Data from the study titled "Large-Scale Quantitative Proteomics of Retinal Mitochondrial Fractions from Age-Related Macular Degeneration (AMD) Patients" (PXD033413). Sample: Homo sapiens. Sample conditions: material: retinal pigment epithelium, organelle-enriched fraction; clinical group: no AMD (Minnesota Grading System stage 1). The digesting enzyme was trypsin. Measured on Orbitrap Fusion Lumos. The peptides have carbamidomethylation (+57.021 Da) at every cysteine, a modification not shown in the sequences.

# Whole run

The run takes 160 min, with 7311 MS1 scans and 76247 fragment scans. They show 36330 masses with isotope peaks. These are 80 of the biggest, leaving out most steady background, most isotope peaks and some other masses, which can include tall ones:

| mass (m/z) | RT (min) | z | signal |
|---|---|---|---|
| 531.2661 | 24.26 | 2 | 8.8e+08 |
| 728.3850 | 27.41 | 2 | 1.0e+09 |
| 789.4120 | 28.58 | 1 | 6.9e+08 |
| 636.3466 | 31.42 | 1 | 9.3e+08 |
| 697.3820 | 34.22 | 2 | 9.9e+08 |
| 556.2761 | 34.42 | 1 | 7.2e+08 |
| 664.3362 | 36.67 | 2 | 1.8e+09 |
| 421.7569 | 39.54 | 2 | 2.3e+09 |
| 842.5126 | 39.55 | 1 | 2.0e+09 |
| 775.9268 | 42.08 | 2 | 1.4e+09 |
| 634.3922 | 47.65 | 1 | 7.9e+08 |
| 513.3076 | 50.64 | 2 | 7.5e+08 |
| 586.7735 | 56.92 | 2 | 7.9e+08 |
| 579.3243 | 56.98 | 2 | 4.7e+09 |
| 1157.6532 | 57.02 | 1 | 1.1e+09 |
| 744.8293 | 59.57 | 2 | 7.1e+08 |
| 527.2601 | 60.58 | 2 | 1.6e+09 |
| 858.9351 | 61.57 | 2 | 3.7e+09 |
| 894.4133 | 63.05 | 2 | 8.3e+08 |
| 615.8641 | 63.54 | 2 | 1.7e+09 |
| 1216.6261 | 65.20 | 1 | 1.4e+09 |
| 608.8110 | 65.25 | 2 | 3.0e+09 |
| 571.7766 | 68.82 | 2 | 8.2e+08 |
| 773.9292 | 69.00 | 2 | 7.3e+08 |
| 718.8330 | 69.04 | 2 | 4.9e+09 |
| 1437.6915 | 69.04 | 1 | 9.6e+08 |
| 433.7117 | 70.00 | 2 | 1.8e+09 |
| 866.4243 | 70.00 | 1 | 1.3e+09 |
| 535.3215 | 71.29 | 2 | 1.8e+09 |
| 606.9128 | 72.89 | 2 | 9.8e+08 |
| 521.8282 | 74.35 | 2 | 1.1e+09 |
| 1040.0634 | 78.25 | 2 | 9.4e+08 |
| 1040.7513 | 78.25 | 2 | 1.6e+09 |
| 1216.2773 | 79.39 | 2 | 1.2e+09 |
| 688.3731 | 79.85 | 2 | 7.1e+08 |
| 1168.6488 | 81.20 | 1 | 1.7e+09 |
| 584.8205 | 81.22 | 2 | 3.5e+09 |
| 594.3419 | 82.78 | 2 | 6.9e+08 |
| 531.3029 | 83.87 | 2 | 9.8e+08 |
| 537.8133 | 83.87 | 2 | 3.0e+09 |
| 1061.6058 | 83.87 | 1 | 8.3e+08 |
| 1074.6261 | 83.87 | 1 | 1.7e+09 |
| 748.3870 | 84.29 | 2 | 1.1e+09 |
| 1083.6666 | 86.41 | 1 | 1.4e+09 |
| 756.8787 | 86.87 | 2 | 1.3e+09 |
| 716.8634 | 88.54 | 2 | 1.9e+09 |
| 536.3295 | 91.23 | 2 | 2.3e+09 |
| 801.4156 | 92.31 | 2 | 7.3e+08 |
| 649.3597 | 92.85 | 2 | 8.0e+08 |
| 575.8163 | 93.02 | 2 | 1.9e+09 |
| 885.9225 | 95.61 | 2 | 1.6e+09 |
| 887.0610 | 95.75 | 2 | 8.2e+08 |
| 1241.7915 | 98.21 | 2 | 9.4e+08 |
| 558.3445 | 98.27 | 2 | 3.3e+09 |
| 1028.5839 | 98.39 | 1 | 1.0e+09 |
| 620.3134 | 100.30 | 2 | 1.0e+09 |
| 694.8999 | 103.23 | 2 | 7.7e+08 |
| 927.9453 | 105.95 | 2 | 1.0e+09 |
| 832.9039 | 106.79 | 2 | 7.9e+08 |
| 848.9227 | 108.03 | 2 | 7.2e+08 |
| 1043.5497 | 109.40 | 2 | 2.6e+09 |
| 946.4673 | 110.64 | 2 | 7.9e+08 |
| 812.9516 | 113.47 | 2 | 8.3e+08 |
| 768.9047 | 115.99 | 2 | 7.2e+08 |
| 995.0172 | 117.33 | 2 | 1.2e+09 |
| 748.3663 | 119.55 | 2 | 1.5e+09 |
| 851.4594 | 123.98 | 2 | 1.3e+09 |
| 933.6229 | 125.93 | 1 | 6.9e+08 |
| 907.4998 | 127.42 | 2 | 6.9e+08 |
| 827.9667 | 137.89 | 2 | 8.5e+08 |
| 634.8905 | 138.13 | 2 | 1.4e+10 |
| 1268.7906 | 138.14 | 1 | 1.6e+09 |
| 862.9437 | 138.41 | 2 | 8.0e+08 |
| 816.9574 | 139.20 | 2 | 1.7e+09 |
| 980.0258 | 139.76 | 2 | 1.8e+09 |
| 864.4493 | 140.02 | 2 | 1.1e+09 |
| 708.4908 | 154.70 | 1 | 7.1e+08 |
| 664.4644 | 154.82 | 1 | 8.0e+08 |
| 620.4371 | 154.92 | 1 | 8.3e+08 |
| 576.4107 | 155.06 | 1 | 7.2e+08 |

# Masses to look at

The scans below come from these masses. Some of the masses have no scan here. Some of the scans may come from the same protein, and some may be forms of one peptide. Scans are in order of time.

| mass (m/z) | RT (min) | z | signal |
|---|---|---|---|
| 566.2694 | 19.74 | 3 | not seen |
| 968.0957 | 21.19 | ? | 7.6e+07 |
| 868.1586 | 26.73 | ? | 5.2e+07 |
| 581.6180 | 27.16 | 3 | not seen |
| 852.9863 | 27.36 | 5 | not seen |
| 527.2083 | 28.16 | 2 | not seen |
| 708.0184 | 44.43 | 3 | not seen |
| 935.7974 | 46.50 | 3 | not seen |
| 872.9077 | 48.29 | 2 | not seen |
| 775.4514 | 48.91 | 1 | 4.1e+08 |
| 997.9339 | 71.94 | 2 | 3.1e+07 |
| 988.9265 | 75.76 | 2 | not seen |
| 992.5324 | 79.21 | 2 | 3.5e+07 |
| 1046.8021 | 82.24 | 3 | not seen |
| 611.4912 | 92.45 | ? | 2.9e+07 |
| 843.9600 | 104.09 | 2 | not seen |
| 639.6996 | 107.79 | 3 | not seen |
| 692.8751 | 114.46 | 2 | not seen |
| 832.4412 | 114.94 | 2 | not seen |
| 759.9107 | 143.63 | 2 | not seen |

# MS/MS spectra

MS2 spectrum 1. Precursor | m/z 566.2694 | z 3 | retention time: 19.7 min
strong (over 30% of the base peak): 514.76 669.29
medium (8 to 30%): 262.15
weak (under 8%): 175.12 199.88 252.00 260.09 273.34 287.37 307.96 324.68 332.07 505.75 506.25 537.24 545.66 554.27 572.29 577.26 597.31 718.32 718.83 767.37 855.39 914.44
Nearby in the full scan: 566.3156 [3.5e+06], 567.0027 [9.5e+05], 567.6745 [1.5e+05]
Interpreted peaks: 175.12 y1 | 262.15 y2 | 505.75 y9-H2O++ | 506.25 y9-NH3++ | 514.76 y9++ | 537.24 b6-NH3 | 554.27 b6 | 577.26 y5 | 669.29 b7 | 718.32 b14++ | 718.83 b14++ M+1 | 914.44 y8-NH3
Putative peptide: AGPGDRDPPTRGEESR
Reliability: strong, 90%
From: RNA-binding protein FXR2 (FXR2, P51116)

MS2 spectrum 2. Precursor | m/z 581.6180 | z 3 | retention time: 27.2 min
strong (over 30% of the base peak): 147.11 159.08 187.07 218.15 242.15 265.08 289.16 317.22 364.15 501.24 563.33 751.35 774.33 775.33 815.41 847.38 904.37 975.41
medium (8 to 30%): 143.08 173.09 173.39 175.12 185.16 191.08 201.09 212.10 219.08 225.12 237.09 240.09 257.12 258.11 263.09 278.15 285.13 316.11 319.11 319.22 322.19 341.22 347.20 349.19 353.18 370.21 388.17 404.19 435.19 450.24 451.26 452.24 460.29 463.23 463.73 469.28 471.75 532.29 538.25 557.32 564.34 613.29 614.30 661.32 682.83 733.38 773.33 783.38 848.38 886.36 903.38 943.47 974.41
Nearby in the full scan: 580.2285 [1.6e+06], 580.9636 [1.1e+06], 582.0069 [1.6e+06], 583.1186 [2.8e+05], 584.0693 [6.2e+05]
Interpreted peaks: 175.12 y1 | 225.12 b2-NH3 | 242.15 b2 | 289.16 y2 | 404.19 y3 | 501.24 y12+++ | 532.29 y4 | 661.32 y5 | 682.83 y11++ | 751.35 y12++ | 773.33 y6-NH3 | 783.38 b6 | 847.38 y7
Putative peptide: LQHFQELGEEKDNR
Reliability: very strong, 99%
From: Golgin subfamily A member 4 (GOLGA4, Q13439)

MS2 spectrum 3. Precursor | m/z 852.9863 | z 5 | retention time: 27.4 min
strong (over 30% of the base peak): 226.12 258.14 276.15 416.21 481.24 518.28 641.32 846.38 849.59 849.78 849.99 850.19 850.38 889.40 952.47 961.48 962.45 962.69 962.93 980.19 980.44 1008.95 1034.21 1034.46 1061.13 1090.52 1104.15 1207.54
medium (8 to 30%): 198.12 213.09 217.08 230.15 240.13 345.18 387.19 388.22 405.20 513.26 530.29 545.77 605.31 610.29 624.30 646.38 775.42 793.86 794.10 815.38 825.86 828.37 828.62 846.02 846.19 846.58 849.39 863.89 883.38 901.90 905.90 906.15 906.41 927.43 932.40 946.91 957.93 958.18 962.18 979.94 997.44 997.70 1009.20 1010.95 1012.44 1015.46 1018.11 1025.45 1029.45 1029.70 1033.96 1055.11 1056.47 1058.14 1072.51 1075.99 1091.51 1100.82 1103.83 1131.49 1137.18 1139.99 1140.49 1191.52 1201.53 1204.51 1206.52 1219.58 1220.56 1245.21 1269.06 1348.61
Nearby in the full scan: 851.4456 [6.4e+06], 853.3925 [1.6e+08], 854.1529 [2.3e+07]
Interpreted peaks: none
Putative peptide: no confident match

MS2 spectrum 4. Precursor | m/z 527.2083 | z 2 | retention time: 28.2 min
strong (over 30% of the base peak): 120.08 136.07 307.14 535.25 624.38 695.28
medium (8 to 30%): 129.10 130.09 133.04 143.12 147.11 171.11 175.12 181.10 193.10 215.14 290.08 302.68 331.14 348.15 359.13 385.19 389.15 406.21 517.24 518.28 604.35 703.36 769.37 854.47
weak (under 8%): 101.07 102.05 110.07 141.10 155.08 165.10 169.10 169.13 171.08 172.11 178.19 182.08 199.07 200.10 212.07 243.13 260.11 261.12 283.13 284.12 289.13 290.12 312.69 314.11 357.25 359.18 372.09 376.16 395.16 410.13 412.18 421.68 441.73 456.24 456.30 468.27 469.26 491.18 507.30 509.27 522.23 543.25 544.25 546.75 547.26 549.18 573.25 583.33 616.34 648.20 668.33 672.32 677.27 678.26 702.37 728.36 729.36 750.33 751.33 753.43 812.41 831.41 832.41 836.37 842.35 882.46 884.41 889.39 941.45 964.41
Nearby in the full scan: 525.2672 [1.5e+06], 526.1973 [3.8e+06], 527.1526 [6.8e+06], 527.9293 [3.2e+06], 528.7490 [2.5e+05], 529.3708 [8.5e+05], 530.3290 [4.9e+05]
Interpreted peaks: 102.05 E immonium | 120.08 F immonium | 129.10 y1-H2O | 130.09 y1-NH3 | 133.04 C(cam) immonium | 147.11 y1 | 212.07 b3 | 260.11 int(VC) | 289.13 y2-H2O | 290.08 int(CE) | 290.12 y2-NH3 | 307.14 y2 | 331.14 a4 | 348.15 y5++ | 359.13 b4 | 389.15 int(CEV) | 406.21 y3 | 421.68 y6++ | 517.24 y4-H2O | 535.25 y4 | 549.18 int(CEVC) | 648.20 b6 | 677.27 y5-H2O | 678.26 y5-NH3 | 695.28 y5 | 842.35 y6
Putative peptide: D[Dehydrated]GGFCEVCK
Reliability: strong, 85%
From: Prosaposin (PSAP, P07602)

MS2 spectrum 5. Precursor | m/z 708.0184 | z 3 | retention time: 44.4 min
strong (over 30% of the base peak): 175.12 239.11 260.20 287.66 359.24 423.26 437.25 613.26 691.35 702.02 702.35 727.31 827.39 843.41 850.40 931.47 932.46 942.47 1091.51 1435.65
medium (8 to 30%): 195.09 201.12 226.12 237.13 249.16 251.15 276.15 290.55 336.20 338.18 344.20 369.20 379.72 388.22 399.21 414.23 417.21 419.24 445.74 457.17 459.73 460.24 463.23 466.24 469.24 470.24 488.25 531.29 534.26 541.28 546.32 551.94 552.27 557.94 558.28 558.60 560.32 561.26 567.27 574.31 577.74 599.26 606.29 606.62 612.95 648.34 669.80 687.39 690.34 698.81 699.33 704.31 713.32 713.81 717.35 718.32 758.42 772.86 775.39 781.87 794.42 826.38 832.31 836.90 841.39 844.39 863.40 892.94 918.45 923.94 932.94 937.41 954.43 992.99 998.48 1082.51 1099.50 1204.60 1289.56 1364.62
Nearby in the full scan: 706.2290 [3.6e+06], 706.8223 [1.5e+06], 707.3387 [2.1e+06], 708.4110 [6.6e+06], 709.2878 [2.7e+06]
Interpreted peaks: 201.12 int(TV) | 237.13 int(VH) | 239.11 b2 | 251.15 int(HL) | 260.20 y2 | 287.66 b5++ | 336.20 int(VVH) | 338.18 b3 | 344.20 b6++ | 379.72 b7++ | 419.24 b4-H2O | 423.26 y3 | 437.25 b4 | 459.73 b8++ | 466.24 y7++ | 546.32 a5 | 560.32 y4 | 574.31 b5 | 687.39 b6 | 699.33 b12-H2O++ | 702.02 p-H2O+++ | 702.35 p-NH3+++ | 758.42 b7 | 772.86 b13-H2O++ | 781.87 b13++ | 794.42 y6 | 841.39 b14-H2O++ | 843.41 y13++ | 850.40 b14++ | 892.94 y14++ | 918.45 b8 | 931.47 y7 | 942.47 y15++ | 992.99 y16++ | 1091.51 y8 | 1204.60 y9 | 1364.62 y10 | 1435.65 y11
Putative peptide: HTVVHLACICHSFHYIK
Reliability: very strong, 99%
From: Very-long-chain enoyl-CoA reductase (TECR, Q9NZ01)

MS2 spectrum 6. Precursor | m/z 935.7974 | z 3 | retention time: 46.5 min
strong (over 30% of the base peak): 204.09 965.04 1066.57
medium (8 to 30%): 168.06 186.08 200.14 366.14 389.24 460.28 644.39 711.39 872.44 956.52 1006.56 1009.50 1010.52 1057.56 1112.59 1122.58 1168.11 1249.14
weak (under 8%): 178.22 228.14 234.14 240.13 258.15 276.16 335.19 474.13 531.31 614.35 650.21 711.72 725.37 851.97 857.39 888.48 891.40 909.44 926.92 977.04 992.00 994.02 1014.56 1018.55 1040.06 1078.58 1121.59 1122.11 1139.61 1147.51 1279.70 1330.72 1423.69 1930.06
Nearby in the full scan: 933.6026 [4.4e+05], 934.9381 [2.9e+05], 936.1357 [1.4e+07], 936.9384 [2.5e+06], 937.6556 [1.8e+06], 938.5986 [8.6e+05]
Interpreted peaks: 168.06 oxonium HexNAc-2H2O | 186.08 oxonium HexNAc-H2O | 200.14 a2 | 204.09 oxonium HexNAc | 228.14 b2 | 258.15 y2-H2O | 276.16 y2 | 366.14 oxonium HexHexNAc | 389.24 y3 | 460.28 y4 | 531.31 y5 | 644.39 y6 | 711.39 Y1+++ | 965.04 Y0++ | 1014.56 y9 | 1066.57 Y1++ | 1139.61 Y1+Fuc++ | 1168.11 Y2++ | 1249.14 Y3++
Putative peptide: NLEKN[Glycan:HexNAc2Hex2Fuc1]STKQEILAALEK
Reliability: strong, 90%
From: Prosaposin (PSAP, P07602)

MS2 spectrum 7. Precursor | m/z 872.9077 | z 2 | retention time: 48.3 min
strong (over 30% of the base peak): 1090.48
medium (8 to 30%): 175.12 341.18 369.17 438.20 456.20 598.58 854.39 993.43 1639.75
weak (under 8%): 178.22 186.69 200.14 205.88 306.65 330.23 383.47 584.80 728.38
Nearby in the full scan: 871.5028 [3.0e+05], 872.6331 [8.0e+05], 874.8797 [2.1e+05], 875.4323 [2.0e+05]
Interpreted peaks: 175.12 y1 | 200.14 int(AK) | 341.18 a4 | 369.17 b4 | 438.20 b5-H2O | 456.20 b5 | 993.43 y9 | 1090.48 y10
Putative peptide: [Gln->pyro-Glu]-QGSLSAKPPESEGFGDR
Reliability: strong, 90%
From: Ankyrin repeat domain-containing protein 27 (ANKRD27, Q96NW4)

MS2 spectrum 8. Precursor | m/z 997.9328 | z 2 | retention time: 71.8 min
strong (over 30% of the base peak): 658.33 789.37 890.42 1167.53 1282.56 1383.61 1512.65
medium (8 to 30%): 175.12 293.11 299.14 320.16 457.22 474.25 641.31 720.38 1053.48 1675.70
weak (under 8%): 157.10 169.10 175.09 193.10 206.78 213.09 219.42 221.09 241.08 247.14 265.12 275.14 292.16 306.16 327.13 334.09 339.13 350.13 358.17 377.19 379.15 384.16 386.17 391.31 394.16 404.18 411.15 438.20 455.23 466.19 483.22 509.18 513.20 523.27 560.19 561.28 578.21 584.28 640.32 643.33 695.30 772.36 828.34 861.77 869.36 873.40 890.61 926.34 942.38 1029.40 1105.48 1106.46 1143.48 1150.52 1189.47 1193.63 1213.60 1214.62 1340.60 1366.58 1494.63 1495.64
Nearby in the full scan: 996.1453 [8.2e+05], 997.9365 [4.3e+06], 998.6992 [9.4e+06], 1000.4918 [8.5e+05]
Interpreted peaks: 157.10 b2 | 169.10 int(PA) | 175.12 y1 | 193.10 int(GY-CO) | 221.09 int(GY) | 265.12 int(YT) | 292.16 a3 | 293.11 int(YE) | 299.14 int(YY-CO) | 306.16 y2 | 320.16 b3 | 327.13 int(YY) | 377.19 y3 | 384.16 int(GYY) | 394.16 int(YET) | 455.23 a4 | 457.22 y4-NH3 | 474.25 y4 | 483.22 b4 | 509.18 int(YETD) | 513.20 int(GYYE) | 561.28 y5 | 584.28 y10++ | 640.32 y6-H2O | 641.31 y6-NH3 | 658.33 y6 | 695.30 b6-H2O | 772.36 y7-NH3 | 789.37 y7 | 828.34 b7 | 873.40 y8-NH3 | 890.42 y8 | 942.38 b8 | 1053.48 y9 | 1150.52 y10-NH3 | 1167.53 y10 | 1189.47 b10-NH3 | 1282.56 y11 | 1366.58 y12-NH3 | 1383.61 y12 | 1494.63 y13-H2O | 1495.64 y13-NH3 | 1512.65 y13 | 1675.70 y14
Putative peptide: VGYYETDNYTMPSPAMR
Reliability: very strong, 99%
From: Fatty-acid amide hydrolase 1 (FAAH, O00519)

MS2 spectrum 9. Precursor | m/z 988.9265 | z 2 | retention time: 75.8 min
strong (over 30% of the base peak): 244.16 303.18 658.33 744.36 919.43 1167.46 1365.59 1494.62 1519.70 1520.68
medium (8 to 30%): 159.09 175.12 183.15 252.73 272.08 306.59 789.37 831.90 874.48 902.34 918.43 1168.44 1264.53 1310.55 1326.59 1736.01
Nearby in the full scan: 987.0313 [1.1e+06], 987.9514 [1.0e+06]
Interpreted peaks: 175.12 y1 | 658.33 y6 | 789.37 y7 | 1264.53 y11 | 1365.59 y12 | 1494.62 y13
Putative peptide: VGYYETD[Dehydrated]NYTMPSPAMR
Reliability: very weak, 25%
Other possibilities: VGYYETDNYT[Dehydrated]MPSPAMR (very weak, 10%)
From: Fatty-acid amide hydrolase 1 (FAAH, O00519), if the peptide is right

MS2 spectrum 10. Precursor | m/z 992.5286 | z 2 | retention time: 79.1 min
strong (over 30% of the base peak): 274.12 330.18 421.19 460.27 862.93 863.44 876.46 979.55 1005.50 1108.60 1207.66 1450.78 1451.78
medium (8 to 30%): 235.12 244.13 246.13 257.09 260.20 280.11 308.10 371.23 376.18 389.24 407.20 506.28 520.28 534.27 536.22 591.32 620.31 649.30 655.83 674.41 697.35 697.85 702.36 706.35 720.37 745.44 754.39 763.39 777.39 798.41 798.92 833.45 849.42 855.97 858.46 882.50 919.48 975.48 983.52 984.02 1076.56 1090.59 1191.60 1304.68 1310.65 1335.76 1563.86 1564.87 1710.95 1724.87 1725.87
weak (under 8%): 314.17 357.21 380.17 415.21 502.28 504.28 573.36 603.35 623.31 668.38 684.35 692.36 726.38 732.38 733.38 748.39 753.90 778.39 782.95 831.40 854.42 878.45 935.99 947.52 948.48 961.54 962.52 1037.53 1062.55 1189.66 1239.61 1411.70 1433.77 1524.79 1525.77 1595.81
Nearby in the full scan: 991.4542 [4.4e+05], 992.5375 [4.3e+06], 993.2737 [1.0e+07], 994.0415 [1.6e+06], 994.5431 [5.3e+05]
Interpreted peaks: 235.12 int(PH) | 244.13 int(DK) | 246.13 a2 | 260.20 y2 | 274.12 b2 | 280.11 int(CF-CO) | 308.10 int(CF) | 314.17 int(IAE) | 357.21 int(LDK) | 371.23 y3-H2O | 376.18 int(FLD) | 389.24 y3 | 407.20 int(PHAT) | 421.19 b3 | 460.27 y4 | 504.28 int(FLDK) | 506.28 a4 | 520.28 int(PHATI) | 534.27 b4 | 573.36 y5 | 591.32 int(PHATIA) | 620.31 b10++ | 649.30 b5 | 655.83 b11++ | 668.38 y12++ | 674.41 y6 | 697.35 b12-H2O++ | 697.85 b12-H2O++ M+1 | 706.35 b12++ | 745.44 y7 | 753.90 b13-H2O++ | 777.39 b6 | 798.41 b14++ | 798.92 b14++ M+1 | 854.42 b15-NH3++ | 855.97 y15++ | 858.46 b7-H2O | 862.93 b15++ | 863.44 b15++ M+1 | 876.46 b7 | 882.50 y8 | 919.48 b16++ | 935.99 y16++ | 961.54 y9-H2O | 979.55 y9 | 983.52 p-H2O++ | 984.02 p-NH3++ | 1005.50 b8 | 1090.59 y10-H2O | 1108.60 y10 | 1189.66 y11-H2O | 1207.66 y11 | 1239.61 b10 | 1310.65 b11 | 1335.76 y12 | 1411.70 b12 | 1433.77 y13-NH3 | 1450.78 y13 | 1451.78 y13 M+1 | 1524.79 b13 | 1563.86 y14 | 1564.87 y14 M+1 | 1595.81 b14 | 1710.95 y15 | 1724.87 b15 | 1725.87 b15 M+1
Putative peptide: LCFLDKVEPHATIAEIK
Reliability: very strong, 99%
From: Very-long-chain enoyl-CoA reductase (TECR, Q9NZ01)

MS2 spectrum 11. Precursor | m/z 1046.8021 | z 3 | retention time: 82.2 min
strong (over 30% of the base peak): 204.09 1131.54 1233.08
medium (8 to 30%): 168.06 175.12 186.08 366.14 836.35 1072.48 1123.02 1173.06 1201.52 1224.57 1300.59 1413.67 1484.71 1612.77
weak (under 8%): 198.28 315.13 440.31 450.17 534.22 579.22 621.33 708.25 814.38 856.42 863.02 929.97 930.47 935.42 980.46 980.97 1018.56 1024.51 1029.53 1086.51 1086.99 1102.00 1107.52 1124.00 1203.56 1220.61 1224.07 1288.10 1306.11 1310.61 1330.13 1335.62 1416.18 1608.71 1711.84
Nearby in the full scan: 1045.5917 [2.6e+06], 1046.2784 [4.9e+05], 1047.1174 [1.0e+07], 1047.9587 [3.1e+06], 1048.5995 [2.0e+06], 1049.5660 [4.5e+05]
Interpreted peaks: 168.06 oxonium HexNAc-2H2O | 175.12 y1 | 186.08 oxonium HexNAc-H2O | 204.09 oxonium HexNAc | 366.14 oxonium HexHexNAc | 450.17 y3 | 534.22 b5-NH3 | 708.25 y5 | 836.35 y6 | 856.42 y14++ | 935.42 y7 | 1072.48 y8 | 1131.54 Y0++ | 1201.52 y9 | 1233.08 Y1++ | 1300.59 y10 | 1306.11 Y1+Fuc++ | 1413.67 y11 | 1484.71 y12 | 1612.77 y13 | 1711.84 y14
Putative peptide: TN[Glycan:HexNAc2Hex2Fuc1]STFVQALVEHVKEECDR
Reliability: strong, 90%
From: Prosaposin (PSAP, P07602)

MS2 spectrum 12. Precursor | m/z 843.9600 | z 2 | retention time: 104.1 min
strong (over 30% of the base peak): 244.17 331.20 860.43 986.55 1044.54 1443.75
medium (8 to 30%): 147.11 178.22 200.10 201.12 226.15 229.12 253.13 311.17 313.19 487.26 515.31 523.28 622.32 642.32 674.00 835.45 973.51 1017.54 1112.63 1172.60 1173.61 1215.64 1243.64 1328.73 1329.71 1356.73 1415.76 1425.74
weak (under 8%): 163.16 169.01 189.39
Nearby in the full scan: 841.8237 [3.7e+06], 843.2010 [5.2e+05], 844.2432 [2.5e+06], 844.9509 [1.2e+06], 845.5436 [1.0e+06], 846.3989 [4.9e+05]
Interpreted peaks: 147.11 y1 | 200.10 int(AQ) | 201.12 int(LS) | 226.15 y2-H2O | 229.12 int(LD) | 244.17 y2 | 313.19 y3-H2O | 331.20 y3 | 487.26 b8++ | 515.31 y5 | 622.32 b11++ | 642.32 b5 | 835.45 p-NH3++ | 860.43 b7 | 973.51 b8 | 1044.54 b9 | 1172.60 b10 | 1173.61 b10 M+1 | 1215.64 a11 | 1243.64 b11 | 1328.73 a12 | 1356.73 b12 | 1415.76 a13 | 1425.74 b13-H2O | 1443.75 b13
Putative peptide: RQELDAFLAQALSPK
Reliability: very strong, 99%
From: Constitutive coactivator of PPAR-gamma-like protein 1 (FAM120A, Q9NZB2)

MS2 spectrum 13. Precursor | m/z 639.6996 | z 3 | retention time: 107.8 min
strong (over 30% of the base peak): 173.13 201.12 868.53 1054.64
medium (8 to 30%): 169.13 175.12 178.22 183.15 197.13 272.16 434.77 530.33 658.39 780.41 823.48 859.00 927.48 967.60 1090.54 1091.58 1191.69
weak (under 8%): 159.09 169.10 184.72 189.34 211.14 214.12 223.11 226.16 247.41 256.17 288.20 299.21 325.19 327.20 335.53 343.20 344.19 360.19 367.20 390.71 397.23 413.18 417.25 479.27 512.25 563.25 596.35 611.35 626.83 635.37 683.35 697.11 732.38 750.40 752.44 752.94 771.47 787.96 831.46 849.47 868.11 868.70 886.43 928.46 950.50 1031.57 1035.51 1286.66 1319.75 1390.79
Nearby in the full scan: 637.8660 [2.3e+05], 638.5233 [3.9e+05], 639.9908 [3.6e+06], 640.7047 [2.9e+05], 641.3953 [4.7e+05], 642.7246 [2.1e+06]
Interpreted peaks: 169.13 int(VP-CO) | 173.13 a2 | 175.12 y1 | 183.15 int(PL-CO) | 197.13 int(VP) | 201.12 b2 | 211.14 int(PL) | 214.12 int(AAA) | 256.17 int(LAA) | 272.16 b3 | 288.20 y2 | 325.19 b4-H2O | 327.20 int(LAAA) | 343.20 b4 | 417.25 y3 | 434.77 y7++ | 530.33 y4 | 596.35 y10++ | 658.39 y5 | 752.44 y13++ | 752.94 y13++ M+1 | 771.47 y6 | 787.96 y14++ | 823.48 y15++ | 859.00 y16++ | 868.53 y7 | 950.50 b10 | 967.60 y8 | 1031.57 b11-H2O | 1054.64 y9 | 1191.69 y10 | 1319.75 y11 | 1390.79 y12
Putative peptide: SLAAALAQHSVPLQLELR
Reliability: very strong, 99%
From: Tumor necrosis factor receptor type 1-associated DEATH domain protein (TRADD, Q15628)

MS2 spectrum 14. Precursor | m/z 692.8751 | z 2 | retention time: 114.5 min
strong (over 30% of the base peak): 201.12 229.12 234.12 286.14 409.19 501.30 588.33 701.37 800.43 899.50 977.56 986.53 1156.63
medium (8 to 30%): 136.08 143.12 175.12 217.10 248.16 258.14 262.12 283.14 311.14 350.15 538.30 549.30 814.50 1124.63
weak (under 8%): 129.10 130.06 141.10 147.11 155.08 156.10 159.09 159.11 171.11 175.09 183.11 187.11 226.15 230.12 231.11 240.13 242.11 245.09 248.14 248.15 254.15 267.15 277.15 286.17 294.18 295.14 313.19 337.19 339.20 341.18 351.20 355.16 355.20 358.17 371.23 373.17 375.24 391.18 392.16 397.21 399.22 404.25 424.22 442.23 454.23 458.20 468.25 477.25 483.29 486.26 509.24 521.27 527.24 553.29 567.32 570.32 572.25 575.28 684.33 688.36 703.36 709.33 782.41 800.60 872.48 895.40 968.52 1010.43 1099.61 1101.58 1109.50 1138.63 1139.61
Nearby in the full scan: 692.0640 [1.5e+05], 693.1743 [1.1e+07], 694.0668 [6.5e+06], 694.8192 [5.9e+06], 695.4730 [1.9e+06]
Interpreted peaks: 136.08 Y immonium | 143.12 int(IG-CO) | 159.11 int(SV-CO) | 171.11 int(IG) | 175.12 y1 | 187.11 int(SV) | 201.12 a2 | 229.12 b2 | 258.14 a3 | 286.14 b3 | 286.17 int(SVV) | 371.23 a4 | 375.24 y3 | 399.22 b4 | 468.25 b5-H2O | 486.26 b5 | 521.27 y4-NH3 | 538.30 y4 | 567.32 b6-H2O | 684.33 y5-NH3 | 782.41 y6-H2O | 800.43 y6 | 899.50 y7 | 968.52 y8-H2O | 986.53 y8 | 1099.61 y9 | 1138.63 y10-H2O | 1139.61 y10-NH3 | 1156.63 y10
Putative peptide: DIGLSVVYYTVR
Reliability: very strong, 99%
From: Low-density lipoprotein receptor-related protein 2 (LRP2, P98164)
Likely co-fragmented peptide: NFFYIISPGVTK [z=2] - 147.11 y1 | 248.16 y2 | 262.12 b2 | 404.25 y4 | 409.19 b3 | 501.30 y5 | 572.25 b4 | 588.33 y6 | 814.50 y8 | 977.56 y9 | 1124.63 y10

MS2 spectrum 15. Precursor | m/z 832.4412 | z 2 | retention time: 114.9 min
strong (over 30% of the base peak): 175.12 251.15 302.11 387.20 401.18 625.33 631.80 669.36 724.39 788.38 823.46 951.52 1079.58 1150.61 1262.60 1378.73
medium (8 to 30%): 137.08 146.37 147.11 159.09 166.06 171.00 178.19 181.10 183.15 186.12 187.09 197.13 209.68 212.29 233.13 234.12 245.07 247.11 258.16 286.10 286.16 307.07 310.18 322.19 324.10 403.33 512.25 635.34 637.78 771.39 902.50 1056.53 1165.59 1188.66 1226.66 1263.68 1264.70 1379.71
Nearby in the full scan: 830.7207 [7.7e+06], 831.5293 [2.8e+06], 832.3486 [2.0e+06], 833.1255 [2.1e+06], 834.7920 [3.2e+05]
Interpreted peaks: 159.09 W immonium | 175.12 y1 | 258.16 a2 | 286.16 b2 | 401.18 b3 | 512.25 y4 | 625.33 y5 | 724.39 y6 | 823.46 y7 | 951.52 y8 | 1079.58 y9 | 1150.61 y10 | 1378.73 y12
Putative peptide: VWDLAQQVVLSSYR
Reliability: very strong, 99%
From: Methylosome protein WDR77 (WDR77, Q9BQA1)

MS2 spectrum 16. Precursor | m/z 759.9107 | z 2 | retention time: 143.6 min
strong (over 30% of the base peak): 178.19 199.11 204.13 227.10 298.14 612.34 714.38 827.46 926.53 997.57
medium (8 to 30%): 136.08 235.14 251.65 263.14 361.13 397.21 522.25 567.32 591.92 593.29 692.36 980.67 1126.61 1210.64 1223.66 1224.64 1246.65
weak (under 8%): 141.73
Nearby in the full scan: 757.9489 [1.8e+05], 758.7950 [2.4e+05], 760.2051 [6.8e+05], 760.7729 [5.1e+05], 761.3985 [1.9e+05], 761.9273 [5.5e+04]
Interpreted peaks: 136.08 Y immonium | 199.11 int(PE-CO) | 204.13 y2 | 227.10 int(PE) | 235.14 int(YV-CO) | 263.14 int(YV) | 298.14 int(APE) | 397.21 int(PEAV) | 522.25 b5 | 567.32 y5 | 593.29 b6 | 612.34 y11++ | 692.36 b7 | 714.38 y6 | 827.46 y7 | 926.53 y8 | 997.57 y9 | 1126.61 y10 | 1223.66 y11
Putative peptide: [Glu->pyro-Glu]-ELAPEAVLFTYVGK
Reliability: moderate, 70%
From: Fatty-acid amide hydrolase 1 (FAAH, O00519), if the peptide is right

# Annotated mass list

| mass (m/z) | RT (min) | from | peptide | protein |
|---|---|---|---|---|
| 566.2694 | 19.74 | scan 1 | AGPGDRDPPTRGEESR | FXR2 |
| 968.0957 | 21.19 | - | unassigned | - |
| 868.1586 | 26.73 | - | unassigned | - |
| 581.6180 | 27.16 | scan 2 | LQHFQELGEEKDNR | GOLGA4 |
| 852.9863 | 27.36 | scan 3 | unassigned | - |
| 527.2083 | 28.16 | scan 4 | D[Dehydrated]GGFCEVCK | PSAP |
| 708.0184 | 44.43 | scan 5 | HTVVHLACICHSFHYIK | TECR |
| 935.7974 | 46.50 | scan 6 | NLEKN[Glycan:HexNAc2Hex2Fuc1]STKQEILAALEK | PSAP |
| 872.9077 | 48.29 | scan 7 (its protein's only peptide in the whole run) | [Gln->pyro-Glu]-QGSLSAKPPESEGFGDR | ANKRD27 (rests on one peptide) |
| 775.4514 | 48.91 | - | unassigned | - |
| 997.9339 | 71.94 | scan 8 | VGYYETDNYTMPSPAMR | FAAH |
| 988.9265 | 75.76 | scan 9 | VGYYETD[Dehydrated]NYTMPSPAMR (only a guess) | FAAH, if the peptide is right |
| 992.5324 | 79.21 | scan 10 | LCFLDKVEPHATIAEIK | TECR |
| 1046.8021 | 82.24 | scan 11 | TN[Glycan:HexNAc2Hex2Fuc1]STFVQALVEHVKEECDR | PSAP |
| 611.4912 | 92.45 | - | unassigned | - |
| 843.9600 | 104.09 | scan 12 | RQELDAFLAQALSPK | FAM120A |
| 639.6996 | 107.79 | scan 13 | SLAAALAQHSVPLQLELR | TRADD |
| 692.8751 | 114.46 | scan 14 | DIGLSVVYYTVR | LRP2 |
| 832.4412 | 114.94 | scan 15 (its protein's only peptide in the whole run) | VWDLAQQVVLSSYR | WDR77 (rests on one peptide) |
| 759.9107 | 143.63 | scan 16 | [Glu->pyro-Glu]-ELAPEAVLFTYVGK (uncertain) | FAAH, if the peptide is right |

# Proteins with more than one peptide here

- Scans 4, 6 and 11: 3 peptides of Prosaposin (PSAP, P07602). These scans cover residues 214-232, 405-413 and 422-438 of its 524 residues.
- Scans 5 and 10: 2 peptides of Very-long-chain enoyl-CoA reductase (TECR, Q9NZ01). These scans cover residues 17-33 and 124-140 of its 308 residues.